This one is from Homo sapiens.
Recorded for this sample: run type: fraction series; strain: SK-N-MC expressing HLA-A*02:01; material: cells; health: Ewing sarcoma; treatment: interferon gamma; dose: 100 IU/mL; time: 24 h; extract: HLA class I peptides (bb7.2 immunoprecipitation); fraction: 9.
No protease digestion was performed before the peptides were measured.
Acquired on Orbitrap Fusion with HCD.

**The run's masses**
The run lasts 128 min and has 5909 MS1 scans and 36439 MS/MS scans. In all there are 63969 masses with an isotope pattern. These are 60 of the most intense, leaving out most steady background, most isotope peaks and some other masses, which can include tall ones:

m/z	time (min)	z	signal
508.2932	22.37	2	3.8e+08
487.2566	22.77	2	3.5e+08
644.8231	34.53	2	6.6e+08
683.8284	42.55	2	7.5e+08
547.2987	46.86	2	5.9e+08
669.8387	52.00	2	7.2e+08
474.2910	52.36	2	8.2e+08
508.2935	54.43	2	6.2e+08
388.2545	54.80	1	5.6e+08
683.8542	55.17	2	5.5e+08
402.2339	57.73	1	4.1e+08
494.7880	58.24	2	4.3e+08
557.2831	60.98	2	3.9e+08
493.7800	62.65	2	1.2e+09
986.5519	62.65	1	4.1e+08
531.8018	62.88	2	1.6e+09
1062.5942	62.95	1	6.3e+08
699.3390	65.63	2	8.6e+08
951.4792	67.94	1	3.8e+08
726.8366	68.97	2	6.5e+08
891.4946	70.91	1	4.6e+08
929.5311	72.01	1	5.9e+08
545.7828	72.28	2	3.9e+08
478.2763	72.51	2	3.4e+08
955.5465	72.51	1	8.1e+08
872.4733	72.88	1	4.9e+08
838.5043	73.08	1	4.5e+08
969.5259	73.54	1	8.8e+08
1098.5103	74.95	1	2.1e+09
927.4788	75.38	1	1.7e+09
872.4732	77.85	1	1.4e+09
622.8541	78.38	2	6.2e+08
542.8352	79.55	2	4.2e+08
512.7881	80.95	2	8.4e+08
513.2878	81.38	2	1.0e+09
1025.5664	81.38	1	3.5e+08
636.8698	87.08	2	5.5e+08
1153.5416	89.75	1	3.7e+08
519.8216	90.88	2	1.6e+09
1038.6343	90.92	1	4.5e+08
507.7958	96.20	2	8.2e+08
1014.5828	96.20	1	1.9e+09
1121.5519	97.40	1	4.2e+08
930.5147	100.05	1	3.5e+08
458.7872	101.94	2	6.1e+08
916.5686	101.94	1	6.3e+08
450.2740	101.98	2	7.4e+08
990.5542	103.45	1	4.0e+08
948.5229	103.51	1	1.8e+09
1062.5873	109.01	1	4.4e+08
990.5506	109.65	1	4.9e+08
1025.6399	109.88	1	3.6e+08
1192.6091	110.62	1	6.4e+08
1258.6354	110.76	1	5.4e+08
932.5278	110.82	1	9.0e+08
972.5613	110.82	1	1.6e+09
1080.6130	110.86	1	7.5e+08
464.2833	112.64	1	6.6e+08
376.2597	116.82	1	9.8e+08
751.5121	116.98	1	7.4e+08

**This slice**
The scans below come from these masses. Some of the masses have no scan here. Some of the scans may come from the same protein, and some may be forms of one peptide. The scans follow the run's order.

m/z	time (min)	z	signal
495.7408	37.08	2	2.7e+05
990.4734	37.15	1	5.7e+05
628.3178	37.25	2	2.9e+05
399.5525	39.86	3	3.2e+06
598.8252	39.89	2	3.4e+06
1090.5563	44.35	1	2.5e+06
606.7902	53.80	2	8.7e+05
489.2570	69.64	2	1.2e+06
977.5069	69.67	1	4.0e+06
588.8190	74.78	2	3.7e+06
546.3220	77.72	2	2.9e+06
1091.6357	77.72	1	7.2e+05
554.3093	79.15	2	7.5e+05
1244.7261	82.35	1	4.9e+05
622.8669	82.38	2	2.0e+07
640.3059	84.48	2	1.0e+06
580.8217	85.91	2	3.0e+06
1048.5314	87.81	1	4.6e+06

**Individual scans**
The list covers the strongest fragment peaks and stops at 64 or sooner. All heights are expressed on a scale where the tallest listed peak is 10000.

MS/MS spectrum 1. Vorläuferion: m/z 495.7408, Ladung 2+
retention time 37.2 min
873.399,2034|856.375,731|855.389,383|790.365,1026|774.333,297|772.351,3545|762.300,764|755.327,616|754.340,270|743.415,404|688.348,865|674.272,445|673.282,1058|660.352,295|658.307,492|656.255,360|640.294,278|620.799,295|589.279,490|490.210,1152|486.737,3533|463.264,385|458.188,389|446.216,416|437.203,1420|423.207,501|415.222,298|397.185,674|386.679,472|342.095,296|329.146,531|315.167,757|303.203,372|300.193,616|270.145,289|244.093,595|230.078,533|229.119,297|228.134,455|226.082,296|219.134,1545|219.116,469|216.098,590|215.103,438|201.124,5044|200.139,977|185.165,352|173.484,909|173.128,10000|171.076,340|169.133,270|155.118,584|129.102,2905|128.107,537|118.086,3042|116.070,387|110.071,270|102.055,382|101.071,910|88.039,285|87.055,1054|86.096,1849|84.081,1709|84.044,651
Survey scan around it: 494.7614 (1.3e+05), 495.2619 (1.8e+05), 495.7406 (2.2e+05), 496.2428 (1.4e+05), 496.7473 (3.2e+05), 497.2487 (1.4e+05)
Candidates, best first: {"TVVDNENTV": "confident"}
Marked peaks:
873.399,2034 (b8)|856.375,731 (b8-NH3)|855.389,383 (b8-H2O)|790.365,1026 (y7)|774.333,297 (?)|772.351,3545 (b7)|762.300,764 (?)|755.327,616 (b7-NH3)|754.340,270 (b7-H2O)|743.415,404 (?)|688.348,865 (?)|674.272,445 (y6-NH3)|673.282,1058 (y6-H2O)|660.352,295 (?)|658.307,492 (b6)|656.255,360 (?)|640.294,278 (b6-H2O)|620.799,295 (?)|589.279,490 (?)|490.210,1152 (?)|486.737,3533 (precursor-H2O²⁺)|463.264,385 (?)|458.188,389 (internal VDNE)|446.216,416 (?)|437.203,1420 (?)|423.207,501 (?)|415.222,298 (b4)|397.185,674 (?)|386.679,472 (?)|342.095,296 (?)|329.146,531 (internal VDN)|315.167,757 (y3-H2O)|303.203,372 (?)|300.193,616 (b3)|270.145,289 (?)|244.093,595 (internal NE)|230.078,533 (internal DN)|229.119,297 (?)|228.134,455 (?)|226.082,296 (internal NE-H2O)|219.134,1545 (y2)|219.116,469 (?)|216.098,590 (internal NT)|215.103,438 (internal VD)|201.124,5044 (b2)|200.139,977 (?)|185.165,352 (?)|173.484,909 (?)|173.128,10000 (a2)|171.076,340 (?)|169.133,270 (?)|155.118,584 (?)|129.102,2905 (?)|128.107,537 (?)|118.086,3042 (y1)|116.070,387 (?)|110.071,270 (?)|102.055,382 (immonium E)|101.071,910 (?)|88.039,285 (immonium D)|87.055,1054 (immonium N)|86.096,1849 (?)|84.081,1709 (?)|84.044,651 (immonium E-H2O)

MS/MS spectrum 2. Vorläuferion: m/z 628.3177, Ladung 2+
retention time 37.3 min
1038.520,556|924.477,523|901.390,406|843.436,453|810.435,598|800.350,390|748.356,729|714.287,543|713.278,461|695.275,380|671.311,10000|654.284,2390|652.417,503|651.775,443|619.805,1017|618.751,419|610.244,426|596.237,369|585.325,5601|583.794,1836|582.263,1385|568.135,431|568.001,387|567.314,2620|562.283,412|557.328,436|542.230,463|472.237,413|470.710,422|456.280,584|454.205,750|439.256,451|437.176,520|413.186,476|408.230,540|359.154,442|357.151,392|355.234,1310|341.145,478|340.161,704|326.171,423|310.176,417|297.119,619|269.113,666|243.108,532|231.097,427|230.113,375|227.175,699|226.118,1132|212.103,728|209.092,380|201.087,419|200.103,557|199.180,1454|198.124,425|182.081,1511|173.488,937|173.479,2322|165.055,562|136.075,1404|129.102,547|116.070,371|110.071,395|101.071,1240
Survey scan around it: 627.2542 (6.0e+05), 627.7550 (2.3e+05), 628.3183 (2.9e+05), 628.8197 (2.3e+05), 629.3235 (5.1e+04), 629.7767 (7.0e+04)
Candidates, best first: {"LLQTEPQNNQA": "confident"}
Marked peaks:
1038.520,556 (b9)|924.477,523 (b8)|901.390,406 (?)|843.436,453 (?)|810.435,598 (b7)|800.350,390 (y7)|748.356,729 (?)|714.287,543 (?)|713.278,461 (?)|695.275,380 (?)|671.311,10000 (y6)|654.284,2390 (y6-NH3)|652.417,503 (?)|651.775,443 (?)|619.805,1017 (precursor-NH3²⁺)|618.751,419 (?)|610.244,426 (?)|596.237,369 (?)|585.325,5601 (b5)|583.794,1836 (?)|582.263,1385 (internal PQNNQ)|568.135,431 (?)|568.001,387 (?)|567.314,2620 (b5-H2O)|562.283,412 (?)|557.328,436 (a5)|542.230,463 (?)|472.237,413 (internal LQTE)|470.710,422 (?)|456.280,584 (b4)|454.205,750 (internal PQNN)|439.256,451 (b4-NH3)|437.176,520 (?)|413.186,476 (?)|408.230,540 (?)|359.154,442 (internal QTE)|357.151,392 (internal QNN)|355.234,1310 (b3)|341.145,478 (internal QTE-H2O)|340.161,704 (internal PQN)|326.171,423 (?)|310.176,417 (?)|297.119,619 (?)|269.113,666 (?)|243.108,532 (internal QN)|231.097,427 (internal TE)|230.113,375 (internal QT)|227.175,699 (b2)|226.118,1132 (internal PQ)|212.103,728 (internal QT-H2O)|209.092,380 (?)|201.087,419 (y2-NH3)|200.103,557 (y2-H2O)|199.180,1454 (a2)|198.124,425 (internal PQ-CO)|182.081,1511 (?)|173.488,937 (?)|173.479,2322 (?)|165.055,562 (?)|136.075,1404 (?)|129.102,547 (?)|116.070,371 (?)|110.071,395 (?)|101.071,1240 (immonium Q)

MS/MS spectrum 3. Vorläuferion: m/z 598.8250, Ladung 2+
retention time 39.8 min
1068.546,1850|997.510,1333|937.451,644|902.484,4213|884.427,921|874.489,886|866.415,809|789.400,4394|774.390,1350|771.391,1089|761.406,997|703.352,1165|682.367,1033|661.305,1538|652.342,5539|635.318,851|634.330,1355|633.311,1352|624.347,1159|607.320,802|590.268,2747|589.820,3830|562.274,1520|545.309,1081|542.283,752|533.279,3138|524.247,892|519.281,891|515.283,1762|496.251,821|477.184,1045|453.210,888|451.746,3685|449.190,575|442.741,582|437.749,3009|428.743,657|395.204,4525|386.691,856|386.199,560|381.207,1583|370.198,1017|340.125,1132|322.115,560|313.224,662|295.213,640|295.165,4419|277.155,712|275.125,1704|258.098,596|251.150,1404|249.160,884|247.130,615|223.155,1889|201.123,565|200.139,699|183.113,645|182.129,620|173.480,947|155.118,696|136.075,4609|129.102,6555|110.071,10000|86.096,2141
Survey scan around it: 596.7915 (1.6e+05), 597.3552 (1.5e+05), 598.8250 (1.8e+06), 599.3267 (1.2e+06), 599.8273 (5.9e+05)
Candidates, best first: {"KALSDHHIYL": "confident"}
Marked peaks:
1068.546,1850 (y9)|997.510,1333 (y8)|937.451,644 (?)|902.484,4213 (b8)|884.427,921 (y7)|874.489,886 (a8)|866.415,809 (y7-H2O)|789.400,4394 (b7)|774.390,1350 (?)|771.391,1089 (b7-H2O)|761.406,997 (a7)|703.352,1165 (?)|682.367,1033 (y5)|661.305,1538 (?)|652.342,5539 (b6)|635.318,851 (b6-NH3)|634.330,1355 (b6-H2O)|633.311,1352 (?)|624.347,1159 (a6)|607.320,802 (?)|590.268,2747 (?)|589.820,3830 (precursor-H2O²⁺)|562.274,1520 (?)|545.309,1081 (y4)|542.283,752 (?)|533.279,3138 (b9²⁺)|524.247,892 (?)|519.281,891 (?)|515.283,1762 (b5)|496.251,821 (?)|477.184,1045 (internal SDHH)|453.210,888 (internal LSDH)|451.746,3685 (b8²⁺)|449.190,575 (?)|442.741,582 (b8-H2O²⁺)|437.749,3009 (?)|428.743,657 (?)|395.204,4525 (b7²⁺)|386.691,856 (b7-NH3²⁺)|386.199,560 (b7-H2O²⁺)|381.207,1583 (?)|370.198,1017 (?)|340.125,1132 (internal SDH)|322.115,560 (internal SDH-H2O)|313.224,662 (b3)|295.213,640 (b3-H2O)|295.165,4419 (y2)|277.155,712 (y2-H2O)|275.125,1704 (internal HH)|258.098,596 (?)|251.150,1404 (internal HI)|249.160,884 (?)|247.130,615 (internal HH-CO)|223.155,1889 (internal HI-CO)|201.123,565 (internal LS)|200.139,699 (b2)|183.113,645 (b2-NH3)|182.129,620 (b2-H2O)|173.480,947 (?)|155.118,696 (?)|136.075,4609 (immonium Y)|129.102,6555 (?)|110.071,10000 (immonium H)|86.096,2141 (immonium L/I)

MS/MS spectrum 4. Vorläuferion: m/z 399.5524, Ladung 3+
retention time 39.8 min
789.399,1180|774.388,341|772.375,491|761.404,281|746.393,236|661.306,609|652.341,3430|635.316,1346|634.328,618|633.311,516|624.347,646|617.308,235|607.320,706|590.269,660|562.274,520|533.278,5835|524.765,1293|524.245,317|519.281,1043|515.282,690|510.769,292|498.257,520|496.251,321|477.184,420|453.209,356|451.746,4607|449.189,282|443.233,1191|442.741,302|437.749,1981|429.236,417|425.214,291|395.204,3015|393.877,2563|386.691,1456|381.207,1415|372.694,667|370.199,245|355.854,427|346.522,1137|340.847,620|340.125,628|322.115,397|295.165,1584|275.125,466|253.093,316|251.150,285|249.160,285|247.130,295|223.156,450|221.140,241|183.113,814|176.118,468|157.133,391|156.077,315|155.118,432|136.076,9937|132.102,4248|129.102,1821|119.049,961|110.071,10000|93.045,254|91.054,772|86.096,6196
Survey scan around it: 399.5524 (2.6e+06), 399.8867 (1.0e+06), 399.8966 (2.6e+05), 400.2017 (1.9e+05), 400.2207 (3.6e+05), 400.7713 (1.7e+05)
Same neutral mass as scan 3, in a different charge state and at about the same time. The peaks in common include that scan's b5, b6, b7, b7²⁺, b8²⁺, b9²⁺ and y2.
Candidates, best first: {"KALSDHHIYL": "confident"}
Marked peaks:
789.399,1180 (b7)|774.388,341 (?)|772.375,491 (b7-NH3)|761.404,281 (a7)|746.393,236 (?)|661.306,609 (?)|652.341,3430 (b6)|635.316,1346 (b6-NH3)|634.328,618 (b6-H2O)|633.311,516 (?)|624.347,646 (a6)|617.308,235 (?)|607.320,706 (?)|590.269,660 (?)|562.274,520 (?)|533.278,5835 (b9²⁺)|524.765,1293 (b9-NH3²⁺)|524.245,317 (?)|519.281,1043 (?)|515.282,690 (b5)|510.769,292 (?)|498.257,520 (b5-NH3)|496.251,321 (?)|477.184,420 (internal SDHH)|453.209,356 (internal LSDH)|451.746,4607 (b8²⁺)|449.189,282 (?)|443.233,1191 (b8-NH3²⁺)|442.741,302 (b8-H2O²⁺)|437.749,1981 (?)|429.236,417 (?)|425.214,291 (?)|395.204,3015 (b7²⁺)|393.877,2563 (precursor-NH3³⁺)|386.691,1456 (b7-NH3²⁺)|381.207,1415 (?)|372.694,667 (?)|370.199,245 (?)|355.854,427 (?)|346.522,1137 (?)|340.847,620 (?)|340.125,628 (internal SDH)|322.115,397 (internal SDH-H2O)|295.165,1584 (y2)|275.125,466 (internal HH)|253.093,316 (internal DH)|251.150,285 (internal HI)|249.160,285 (?)|247.130,295 (internal HH-CO)|223.156,450 (internal HI-CO)|221.140,241 (?)|183.113,814 (b2-NH3)|176.118,468 (?)|157.133,391 (?)|156.077,315 (?)|155.118,432 (?)|136.076,9937 (immonium Y)|132.102,4248 (y1)|129.102,1821 (?)|119.049,961 (?)|110.071,10000 (immonium H)|93.045,254 (?)|91.054,772 (?)|86.096,6196 (immonium L/I)

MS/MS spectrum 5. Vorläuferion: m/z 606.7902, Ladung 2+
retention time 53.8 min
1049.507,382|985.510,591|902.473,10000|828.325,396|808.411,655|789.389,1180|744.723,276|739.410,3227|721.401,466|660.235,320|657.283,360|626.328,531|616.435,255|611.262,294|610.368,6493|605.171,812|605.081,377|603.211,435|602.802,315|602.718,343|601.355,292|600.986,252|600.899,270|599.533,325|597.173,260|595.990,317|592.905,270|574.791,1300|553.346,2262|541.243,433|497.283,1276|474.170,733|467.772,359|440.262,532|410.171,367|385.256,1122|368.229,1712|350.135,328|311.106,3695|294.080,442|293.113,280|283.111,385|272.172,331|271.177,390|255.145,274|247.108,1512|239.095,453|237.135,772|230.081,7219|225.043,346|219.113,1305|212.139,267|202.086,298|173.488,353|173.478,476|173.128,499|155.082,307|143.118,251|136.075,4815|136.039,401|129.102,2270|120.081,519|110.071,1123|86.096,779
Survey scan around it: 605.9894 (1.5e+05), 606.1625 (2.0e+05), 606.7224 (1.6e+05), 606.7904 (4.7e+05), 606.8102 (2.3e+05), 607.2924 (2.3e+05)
Candidates, best first: {"YM[Oxidation]YEGPAPRI": "confident"}
Marked peaks:
1049.507,382 (y9)|985.510,591 (y9-CH4SO)|902.473,10000 (y8)|828.325,396 (b7)|808.411,655 (?)|789.389,1180 (?)|744.723,276 (?)|739.410,3227 (y7)|721.401,466 (y7-H2O)|660.235,320 (b5)|657.283,360 (?)|626.328,531 (?)|616.435,255 (?)|611.262,294 (?)|610.368,6493 (y6)|605.171,812 (?)|605.081,377 (?)|603.211,435 (b4)|602.802,315 (?)|602.718,343 (?)|601.355,292 (?)|600.986,252 (?)|600.899,270 (?)|599.533,325 (?)|597.173,260 (?)|595.990,317 (?)|592.905,270 (?)|574.791,1300 (precursor-CH4SO²⁺)|553.346,2262 (y5)|541.243,433 (b9²⁺)|497.283,1276 (?)|474.170,733 (b3)|467.772,359 (?)|440.262,532 (?)|410.171,367 (b3-CH4SO)|385.256,1122 (y3)|368.229,1712 (y3-NH3)|350.135,328 (internal YEG)|311.106,3695 (b2)|294.080,442 (?)|293.113,280 (internal YE)|283.111,385 (a2)|272.172,331 (?)|271.177,390 (y2-NH3)|255.145,274 (?)|247.108,1512 (b2-CH4SO)|239.095,453 (?)|237.135,772 (?)|230.081,7219 (?)|225.043,346 (?)|219.113,1305 (?)|212.139,267 (?)|202.086,298 (?)|173.488,353 (?)|173.478,476 (?)|173.128,499 (?)|155.082,307 (internal GP)|143.118,251 (?)|136.075,4815 (immonium Y)|136.039,401 (?)|129.102,2270 (?)|120.081,519 (?)|110.071,1123 (?)|86.096,779 (immonium L/I)

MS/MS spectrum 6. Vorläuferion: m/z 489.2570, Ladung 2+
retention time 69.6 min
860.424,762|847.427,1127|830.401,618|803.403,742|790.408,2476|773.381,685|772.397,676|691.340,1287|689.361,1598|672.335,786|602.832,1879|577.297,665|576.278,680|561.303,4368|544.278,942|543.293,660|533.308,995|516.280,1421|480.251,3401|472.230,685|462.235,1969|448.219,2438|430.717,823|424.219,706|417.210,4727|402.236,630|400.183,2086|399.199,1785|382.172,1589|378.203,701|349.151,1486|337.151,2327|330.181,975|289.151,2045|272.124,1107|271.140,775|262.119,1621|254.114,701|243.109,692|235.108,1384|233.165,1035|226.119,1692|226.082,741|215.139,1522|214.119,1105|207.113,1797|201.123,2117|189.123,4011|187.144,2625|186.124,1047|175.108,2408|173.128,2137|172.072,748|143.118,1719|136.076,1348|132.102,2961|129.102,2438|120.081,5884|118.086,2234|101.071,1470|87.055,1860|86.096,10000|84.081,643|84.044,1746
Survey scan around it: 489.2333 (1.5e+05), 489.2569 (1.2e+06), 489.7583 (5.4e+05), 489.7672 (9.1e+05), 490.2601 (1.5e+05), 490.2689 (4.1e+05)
Candidates, best first: {"ISFNVQNGV": "confident"}
Marked peaks:
860.424,762 (b8)|847.427,1127 (?)|830.401,618 (?)|803.403,742 (b7)|790.408,2476 (?)|773.381,685 (?)|772.397,676 (?)|691.340,1287 (?)|689.361,1598 (b6)|672.335,786 (b6-NH3)|602.832,1879 (?)|577.297,665 (?)|576.278,680 (?)|561.303,4368 (b5)|544.278,942 (b5-NH3)|543.293,660 (b5-H2O)|533.308,995 (a5)|516.280,1421 (y5)|480.251,3401 (precursor-H2O²⁺)|472.230,685 (?)|462.235,1969 (b4)|448.219,2438 (internal SFNV)|430.717,823 (?)|424.219,706 (?)|417.210,4727 (y4)|402.236,630 (?)|400.183,2086 (y4-NH3)|399.199,1785 (y4-H2O)|382.172,1589 (?)|378.203,701 (?)|349.151,1486 (internal SFN)|337.151,2327 (?)|330.181,975 (b3-H2O)|289.151,2045 (y3)|272.124,1107 (y3-NH3)|271.140,775 (y3-H2O)|262.119,1621 (internal FN)|254.114,701 (?)|243.109,692 (internal QN)|235.108,1384 (internal SF)|233.165,1035 (?)|226.119,1692 (?)|226.082,741 (?)|215.139,1522 (?)|214.119,1105 (internal NV)|207.113,1797 (internal SF-CO)|201.123,2117 (b2)|189.123,4011 (?)|187.144,2625 (?)|186.124,1047 (internal NV-CO)|175.108,2408 (y2)|173.128,2137 (a2)|172.072,748 (internal NG)|143.118,1719 (?)|136.076,1348 (?)|132.102,2961 (?)|129.102,2438 (?)|120.081,5884 (immonium F)|118.086,2234 (y1)|101.071,1470 (immonium Q)|87.055,1860 (immonium N)|86.096,10000 (immonium L/I)|84.081,643 (?)|84.044,1746 (immonium Q-NH3)

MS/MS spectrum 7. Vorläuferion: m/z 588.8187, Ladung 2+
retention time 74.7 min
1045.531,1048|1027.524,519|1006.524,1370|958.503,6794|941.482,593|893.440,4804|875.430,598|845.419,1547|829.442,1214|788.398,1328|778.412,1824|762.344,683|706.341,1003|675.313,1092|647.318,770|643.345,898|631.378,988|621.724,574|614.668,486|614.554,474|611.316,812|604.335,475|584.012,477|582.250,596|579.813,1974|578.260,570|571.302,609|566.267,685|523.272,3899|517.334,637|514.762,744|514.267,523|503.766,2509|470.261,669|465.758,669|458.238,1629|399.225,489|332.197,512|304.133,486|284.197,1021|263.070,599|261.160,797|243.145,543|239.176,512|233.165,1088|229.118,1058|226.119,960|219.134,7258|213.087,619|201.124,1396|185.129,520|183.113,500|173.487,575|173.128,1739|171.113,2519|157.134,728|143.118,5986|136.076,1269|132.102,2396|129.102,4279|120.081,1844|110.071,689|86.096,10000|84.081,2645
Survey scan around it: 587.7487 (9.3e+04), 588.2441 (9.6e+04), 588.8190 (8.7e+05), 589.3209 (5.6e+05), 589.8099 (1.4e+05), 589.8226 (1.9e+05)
Candidates, best first: {"GLLDM[Oxidation]NKGLSL": "confident"}
Marked peaks:
1045.531,1048 (b10)|1027.524,519 (b10-H2O)|1006.524,1370 (y9)|958.503,6794 (b9)|941.482,593 (b9-NH3)|893.440,4804 (y8)|875.430,598 (y8-H2O)|845.419,1547 (b8)|829.442,1214 (y8-CH4SO)|788.398,1328 (b7)|778.412,1824 (y7)|762.344,683 (?)|706.341,1003 (?)|675.313,1092 (?)|647.318,770 (?)|643.345,898 (?)|631.378,988 (y6)|621.724,574 (?)|614.668,486 (?)|614.554,474 (?)|611.316,812 (?)|604.335,475 (?)|584.012,477 (?)|582.250,596 (?)|579.813,1974 (precursor-H2O²⁺)|578.260,570 (?)|571.302,609 (?)|566.267,685 (?)|523.272,3899 (b10²⁺)|517.334,637 (y5)|514.762,744 (b10-NH3²⁺)|514.267,523 (b10-H2O²⁺)|503.766,2509 (y9²⁺)|470.261,669 (?)|465.758,669 (?)|458.238,1629 (?)|399.225,489 (b4)|332.197,512 (?)|304.133,486 (?)|284.197,1021 (b3)|263.070,599 (internal DM[Oxidation])|261.160,797 (?)|243.145,543 (internal NK)|239.176,512 (?)|233.165,1088 (?)|229.118,1058 (internal LD)|226.119,960 (?)|219.134,7258 (y2)|213.087,619 (?)|201.124,1396 (y2-H2O)|185.129,520 (?)|183.113,500 (?)|173.487,575 (?)|173.128,1739 (?)|171.113,2519 (b2)|157.134,728 (?)|143.118,5986 (a2)|136.076,1269 (?)|132.102,2396 (y1)|129.102,4279 (?)|120.081,1844 (?)|110.071,689 (?)|86.096,10000 (immonium L/I)|84.081,2645 (immonium K-NH3)

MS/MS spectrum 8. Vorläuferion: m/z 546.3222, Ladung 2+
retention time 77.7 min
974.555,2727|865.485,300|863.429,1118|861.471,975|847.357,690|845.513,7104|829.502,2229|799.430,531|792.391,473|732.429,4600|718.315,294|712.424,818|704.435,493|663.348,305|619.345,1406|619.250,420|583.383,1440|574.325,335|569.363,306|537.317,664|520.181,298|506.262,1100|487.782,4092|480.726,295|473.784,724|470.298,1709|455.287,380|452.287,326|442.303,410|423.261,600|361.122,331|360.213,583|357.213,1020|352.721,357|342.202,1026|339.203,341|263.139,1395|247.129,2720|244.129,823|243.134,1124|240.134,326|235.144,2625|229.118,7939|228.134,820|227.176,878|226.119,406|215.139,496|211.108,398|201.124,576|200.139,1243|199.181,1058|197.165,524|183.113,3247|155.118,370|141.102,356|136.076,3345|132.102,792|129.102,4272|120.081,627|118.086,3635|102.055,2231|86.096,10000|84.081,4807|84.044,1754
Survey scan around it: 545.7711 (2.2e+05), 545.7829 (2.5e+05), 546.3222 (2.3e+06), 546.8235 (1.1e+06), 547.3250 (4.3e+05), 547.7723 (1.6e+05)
Candidates, best first: {"YVKDLLIEV": "confident"}
Marked peaks:
974.555,2727 (b8)|865.485,300 (?)|863.429,1118 (?)|861.471,975 (?)|847.357,690 (?)|845.513,7104 (b7)|829.502,2229 (y7)|799.430,531 (?)|792.391,473 (?)|732.429,4600 (b6)|718.315,294 (?)|712.424,818 (?)|704.435,493 (a6)|663.348,305 (?)|619.345,1406 (b5)|619.250,420 (?)|583.383,1440 (?)|574.325,335 (?)|569.363,306 (?)|537.317,664 (precursor-H2O²⁺)|520.181,298 (?)|506.262,1100 (b4)|487.782,4092 (b8²⁺)|480.726,295 (?)|473.784,724 (?)|470.298,1709 (internal KDLL)|455.287,380 (y4-H2O)|452.287,326 (?)|442.303,410 (?)|423.261,600 (b7²⁺)|361.122,331 (?)|360.213,583 (y3)|357.213,1020 (internal KDL)|352.721,357 (?)|342.202,1026 (y3-H2O)|339.203,341 (?)|263.139,1395 (b2)|247.129,2720 (y2)|244.129,823 (internal KD)|243.134,1124 (internal IE)|240.134,326 (?)|235.144,2625 (a2)|229.118,7939 (y2-H2O)|228.134,820 (?)|227.176,878 (internal LL)|226.119,406 (?)|215.139,496 (internal IE-CO)|211.108,398 (?)|201.124,576 (?)|200.139,1243 (?)|199.181,1058 (internal LL-CO)|197.165,524 (?)|183.113,3247 (?)|155.118,370 (?)|141.102,356 (?)|136.076,3345 (immonium Y)|132.102,792 (?)|129.102,4272 (?)|120.081,627 (?)|118.086,3635 (y1)|102.055,2231 (immonium E)|86.096,10000 (immonium L/I)|84.081,4807 (immonium K-NH3)|84.044,1754 (immonium E-H2O)

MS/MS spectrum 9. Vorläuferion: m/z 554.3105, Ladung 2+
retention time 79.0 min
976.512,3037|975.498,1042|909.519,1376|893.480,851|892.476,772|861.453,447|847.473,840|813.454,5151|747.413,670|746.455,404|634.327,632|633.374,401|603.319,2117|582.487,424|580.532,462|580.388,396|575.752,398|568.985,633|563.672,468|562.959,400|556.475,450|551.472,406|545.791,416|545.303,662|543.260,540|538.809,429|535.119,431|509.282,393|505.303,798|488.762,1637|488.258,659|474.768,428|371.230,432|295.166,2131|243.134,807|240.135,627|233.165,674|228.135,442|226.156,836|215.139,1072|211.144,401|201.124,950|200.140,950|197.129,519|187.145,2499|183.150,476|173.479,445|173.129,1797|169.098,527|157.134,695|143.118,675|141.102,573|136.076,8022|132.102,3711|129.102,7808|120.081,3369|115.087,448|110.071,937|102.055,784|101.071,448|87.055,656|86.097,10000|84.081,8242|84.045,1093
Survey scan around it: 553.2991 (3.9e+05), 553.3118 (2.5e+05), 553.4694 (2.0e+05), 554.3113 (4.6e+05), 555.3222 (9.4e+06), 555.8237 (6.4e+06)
Candidates, best first: {"KLETMPLYL": "probable"}
Marked peaks:
976.512,3037 (b8)|975.498,1042 (?)|909.519,1376 (?)|893.480,851 (?)|892.476,772 (?)|861.453,447 (?)|847.473,840 (?)|813.454,5151 (b7)|747.413,670 (?)|746.455,404 (?)|634.327,632 (?)|633.374,401 (?)|603.319,2117 (b5)|582.487,424 (?)|580.532,462 (?)|580.388,396 (?)|575.752,398 (?)|568.985,633 (?)|563.672,468 (?)|562.959,400 (?)|556.475,450 (?)|551.472,406 (?)|545.791,416 (?)|545.303,662 (precursor-H2O²⁺)|543.260,540 (?)|538.809,429 (?)|535.119,431 (?)|509.282,393 (?)|505.303,798 (y4)|488.762,1637 (b8²⁺)|488.258,659 (?)|474.768,428 (?)|371.230,432 (b3)|295.166,2131 (y2)|243.134,807 (internal LE)|240.135,627 (?)|233.165,674 (?)|228.135,442 (?)|226.156,836 (?)|215.139,1072 (internal LE-CO)|211.144,401 (internal PL)|201.124,950 (?)|200.140,950 (?)|197.129,519 (?)|187.145,2499 (?)|183.150,476 (internal PL-CO)|173.479,445 (?)|173.129,1797 (?)|169.098,527 (?)|157.134,695 (?)|143.118,675 (?)|141.102,573 (?)|136.076,8022 (immonium Y)|132.102,3711 (y1)|129.102,7808 (?)|120.081,3369 (?)|115.087,448 (?)|110.071,937 (?)|102.055,784 (immonium E)|101.071,448 (?)|87.055,656 (?)|86.097,10000 (immonium L/I)|84.081,8242 (immonium K-NH3)|84.045,1093 (immonium E-H2O)

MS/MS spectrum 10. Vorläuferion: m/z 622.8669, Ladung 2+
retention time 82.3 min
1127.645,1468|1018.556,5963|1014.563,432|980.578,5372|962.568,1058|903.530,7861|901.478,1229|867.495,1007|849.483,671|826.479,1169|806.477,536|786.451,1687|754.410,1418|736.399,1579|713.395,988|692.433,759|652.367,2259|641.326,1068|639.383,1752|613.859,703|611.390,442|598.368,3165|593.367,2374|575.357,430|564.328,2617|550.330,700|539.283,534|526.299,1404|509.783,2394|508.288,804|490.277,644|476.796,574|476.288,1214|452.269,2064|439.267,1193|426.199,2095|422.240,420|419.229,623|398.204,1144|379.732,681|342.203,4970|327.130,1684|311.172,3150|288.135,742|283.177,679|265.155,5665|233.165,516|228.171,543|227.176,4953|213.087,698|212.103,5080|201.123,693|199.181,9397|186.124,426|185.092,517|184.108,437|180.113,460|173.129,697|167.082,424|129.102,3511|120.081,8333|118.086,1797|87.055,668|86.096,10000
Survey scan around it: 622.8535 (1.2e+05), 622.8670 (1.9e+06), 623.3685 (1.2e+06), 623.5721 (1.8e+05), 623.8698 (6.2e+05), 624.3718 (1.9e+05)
Candidates, best first: {"LLDPNVKSIFV": "confident"}
Marked peaks:
1127.645,1468 (b10)|1018.556,5963 (y9)|1014.563,432 (?)|980.578,5372 (b9)|962.568,1058 (b9-H2O)|903.530,7861 (y8)|901.478,1229 (?)|867.495,1007 (b8)|849.483,671 (b8-H2O)|826.479,1169 (?)|806.477,536 (y7)|786.451,1687 (?)|754.410,1418 (?)|736.399,1579 (?)|713.395,988 (?)|692.433,759 (y6)|652.367,2259 (b6)|641.326,1068 (?)|639.383,1752 (internal PNVKSI)|613.859,703 (precursor-H2O²⁺)|611.390,442 (?)|598.368,3165 (?)|593.367,2374 (y5)|575.357,430 (y5-H2O)|564.328,2617 (b10²⁺)|550.330,700 (?)|539.283,534 (?)|526.299,1404 (internal PNVKS)|509.783,2394 (y9²⁺)|508.288,804 (?)|490.277,644 (?)|476.796,574 (?)|476.288,1214 (internal KSIF)|452.269,2064 (y8²⁺)|439.267,1193 (internal PNVK)|426.199,2095 (internal DPNV)|422.240,420 (?)|419.229,623 (?)|398.204,1144 (?)|379.732,681 (?)|342.203,4970 (b3)|327.130,1684 (internal DPN)|311.172,3150 (internal PNV)|288.135,742 (?)|283.177,679 (?)|265.155,5665 (y2)|233.165,516 (?)|228.171,543 (internal VK)|227.176,4953 (b2)|213.087,698 (internal DP)|212.103,5080 (internal PN)|201.123,693 (internal SI)|199.181,9397 (a2)|186.124,426 (?)|185.092,517 (internal DP-CO)|184.108,437 (internal PN-CO)|180.113,460 (?)|173.129,697 (internal SI-CO)|167.082,424 (?)|129.102,3511 (?)|120.081,8333 (immonium F)|118.086,1797 (y1)|87.055,668 (immonium N)|86.096,10000 (immonium L/I)

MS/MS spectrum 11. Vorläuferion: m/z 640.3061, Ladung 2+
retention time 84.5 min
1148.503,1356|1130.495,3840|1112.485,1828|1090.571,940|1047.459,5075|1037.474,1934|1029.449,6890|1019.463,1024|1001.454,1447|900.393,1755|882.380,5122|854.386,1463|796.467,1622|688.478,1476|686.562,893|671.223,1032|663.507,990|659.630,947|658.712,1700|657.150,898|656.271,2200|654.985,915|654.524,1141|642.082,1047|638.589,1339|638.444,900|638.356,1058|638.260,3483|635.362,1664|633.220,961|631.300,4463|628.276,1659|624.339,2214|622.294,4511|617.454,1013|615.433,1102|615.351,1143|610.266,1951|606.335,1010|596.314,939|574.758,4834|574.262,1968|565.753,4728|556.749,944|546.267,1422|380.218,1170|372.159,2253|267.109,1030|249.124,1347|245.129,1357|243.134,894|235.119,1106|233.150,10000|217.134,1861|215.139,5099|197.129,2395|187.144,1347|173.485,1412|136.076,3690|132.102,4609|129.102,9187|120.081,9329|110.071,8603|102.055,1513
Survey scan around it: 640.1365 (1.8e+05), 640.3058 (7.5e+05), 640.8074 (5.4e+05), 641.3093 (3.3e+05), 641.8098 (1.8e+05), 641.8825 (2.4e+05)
Candidates, best first: {"ELM[Oxidation]EHPFFTL": "confident"}
Marked peaks:
1148.503,1356 (b9)|1130.495,3840 (b9-H2O)|1112.485,1828 (?)|1090.571,940 (?)|1047.459,5075 (b8)|1037.474,1934 (y8)|1029.449,6890 (b8-H2O)|1019.463,1024 (y8-H2O)|1001.454,1447 (?)|900.393,1755 (b7)|882.380,5122 (b7-H2O)|854.386,1463 (?)|796.467,1622 (?)|688.478,1476 (?)|686.562,893 (?)|671.223,1032 (?)|663.507,990 (?)|659.630,947 (?)|658.712,1700 (?)|657.150,898 (?)|656.271,2200 (b5)|654.985,915 (?)|654.524,1141 (?)|642.082,1047 (?)|638.589,1339 (?)|638.444,900 (?)|638.356,1058 (?)|638.260,3483 (b5-H2O)|635.362,1664 (?)|633.220,961 (?)|631.300,4463 (precursor-H2O²⁺)|628.276,1659 (a5)|624.339,2214 (y5)|622.294,4511 (?)|617.454,1013 (?)|615.433,1102 (?)|615.351,1143 (?)|610.266,1951 (?)|606.335,1010 (?)|596.314,939 (?)|574.758,4834 (b9²⁺)|574.262,1968 (?)|565.753,4728 (b9-H2O²⁺)|556.749,944 (?)|546.267,1422 (?)|380.218,1170 (y3)|372.159,2253 (b3-H2O)|267.109,1030 (internal EH)|249.124,1347 (internal FT)|245.129,1357 (internal PF)|243.134,894 (b2)|235.119,1106 (internal HP)|233.150,10000 (y2)|217.134,1861 (internal PF-CO)|215.139,5099 (a2)|197.129,2395 (?)|187.144,1347 (?)|173.485,1412 (?)|136.076,3690 (?)|132.102,4609 (y1)|129.102,9187 (?)|120.081,9329 (immonium F)|110.071,8603 (immonium H)|102.055,1513 (a1)

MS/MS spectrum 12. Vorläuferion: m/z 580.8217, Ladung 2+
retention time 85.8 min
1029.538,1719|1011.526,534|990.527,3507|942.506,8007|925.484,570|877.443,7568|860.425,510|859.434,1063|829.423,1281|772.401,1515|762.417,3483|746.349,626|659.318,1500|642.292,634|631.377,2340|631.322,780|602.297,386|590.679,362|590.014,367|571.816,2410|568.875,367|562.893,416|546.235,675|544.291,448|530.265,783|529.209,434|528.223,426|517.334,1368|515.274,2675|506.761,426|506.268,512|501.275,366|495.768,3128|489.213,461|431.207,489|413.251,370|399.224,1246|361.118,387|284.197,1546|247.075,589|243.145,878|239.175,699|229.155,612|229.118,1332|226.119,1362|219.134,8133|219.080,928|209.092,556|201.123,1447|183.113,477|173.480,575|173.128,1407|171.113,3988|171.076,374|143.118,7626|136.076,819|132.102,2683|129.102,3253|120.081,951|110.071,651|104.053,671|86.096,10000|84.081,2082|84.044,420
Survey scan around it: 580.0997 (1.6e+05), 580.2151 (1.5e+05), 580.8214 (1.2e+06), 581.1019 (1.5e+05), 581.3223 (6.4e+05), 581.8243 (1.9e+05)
Compared with scan 7, the neutral mass is about 15.99 Da lighter. The peaks in common include scan 7's b2, b3, b4, y1, y2, y5 and y6. Shifted by that mass, divided by the ion's charge: scan 7's b7 to 772.401, b8 to 829.423, b9 to 942.506, b10 to 1029.538, b10²⁺ to 515.274.
Candidates, best first: {"GLLDMNKGLSL": "confident"}
Marked peaks:
1029.538,1719 (b10)|1011.526,534 (b10-H2O)|990.527,3507 (y9)|942.506,8007 (b9)|925.484,570 (b9-NH3)|877.443,7568 (y8)|860.425,510 (y8-NH3)|859.434,1063 (y8-H2O)|829.423,1281 (b8)|772.401,1515 (b7)|762.417,3483 (y7)|746.349,626 (?)|659.318,1500 (?)|642.292,634 (?)|631.377,2340 (y6)|631.322,780 (?)|602.297,386 (?)|590.679,362 (?)|590.014,367 (?)|571.816,2410 (precursor-H2O²⁺)|568.875,367 (?)|562.893,416 (?)|546.235,675 (?)|544.291,448 (?)|530.265,783 (b5)|529.209,434 (?)|528.223,426 (?)|517.334,1368 (y5)|515.274,2675 (b10²⁺)|506.761,426 (b10-NH3²⁺)|506.268,512 (b10-H2O²⁺)|501.275,366 (?)|495.768,3128 (y9²⁺)|489.213,461 (internal DMNK)|431.207,489 (internal MNKG)|413.251,370 (internal NKGL)|399.224,1246 (b4)|361.118,387 (internal DMN)|284.197,1546 (b3)|247.075,589 (internal DM)|243.145,878 (internal NK)|239.175,699 (?)|229.155,612 (?)|229.118,1332 (internal LD)|226.119,1362 (?)|219.134,8133 (y2)|219.080,928 (internal DM-CO)|209.092,556 (?)|201.123,1447 (y2-H2O)|183.113,477 (?)|173.480,575 (?)|173.128,1407 (?)|171.113,3988 (b2)|171.076,374 (?)|143.118,7626 (a2)|136.076,819 (?)|132.102,2683 (y1)|129.102,3253 (?)|120.081,951 (?)|110.071,651 (?)|104.053,671 (immonium M)|86.096,10000 (immonium L/I)|84.081,2082 (immonium K-NH3)|84.044,420 (?)

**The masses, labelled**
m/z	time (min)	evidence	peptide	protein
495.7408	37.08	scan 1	TVVDNENTV	PRPF40A
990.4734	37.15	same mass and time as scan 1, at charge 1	TVVDNENTV	PRPF40A
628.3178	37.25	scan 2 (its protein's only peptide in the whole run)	LLQTEPQNNQA	FIS1 (rests on one peptide)
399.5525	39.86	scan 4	KALSDHHIYL	ALDOA
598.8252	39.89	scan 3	KALSDHHIYL	ALDOA
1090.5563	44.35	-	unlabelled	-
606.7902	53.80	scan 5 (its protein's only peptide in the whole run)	YM[Oxidation]YEGPAPRI	ENPP3 (rests on one peptide)
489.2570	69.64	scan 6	ISFNVQNGV	TENT4B
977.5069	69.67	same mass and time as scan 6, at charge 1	ISFNVQNGV	TENT4B
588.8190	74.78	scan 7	GLLDM[Oxidation]NKGLSL	ERI3
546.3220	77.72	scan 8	YVKDLLIEV	ATF5
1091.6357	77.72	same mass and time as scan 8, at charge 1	YVKDLLIEV	ATF5
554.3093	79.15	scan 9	KLETMPLYL	SCD
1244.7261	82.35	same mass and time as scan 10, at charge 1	LLDPNVKSIFV	ERI3
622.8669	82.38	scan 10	LLDPNVKSIFV	ERI3
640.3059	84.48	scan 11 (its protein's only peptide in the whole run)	ELM[Oxidation]EHPFFTL	MAP2K3 (rests on one peptide)
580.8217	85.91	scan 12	GLLDMNKGLSL	ERI3
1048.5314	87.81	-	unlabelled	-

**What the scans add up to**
- Scans 7, 10 and 12: 2 peptides of ERI1 exoribonuclease 3 (ERI3, O43414). These scans cover residues 233-243 and 290-300 of its 337 residues.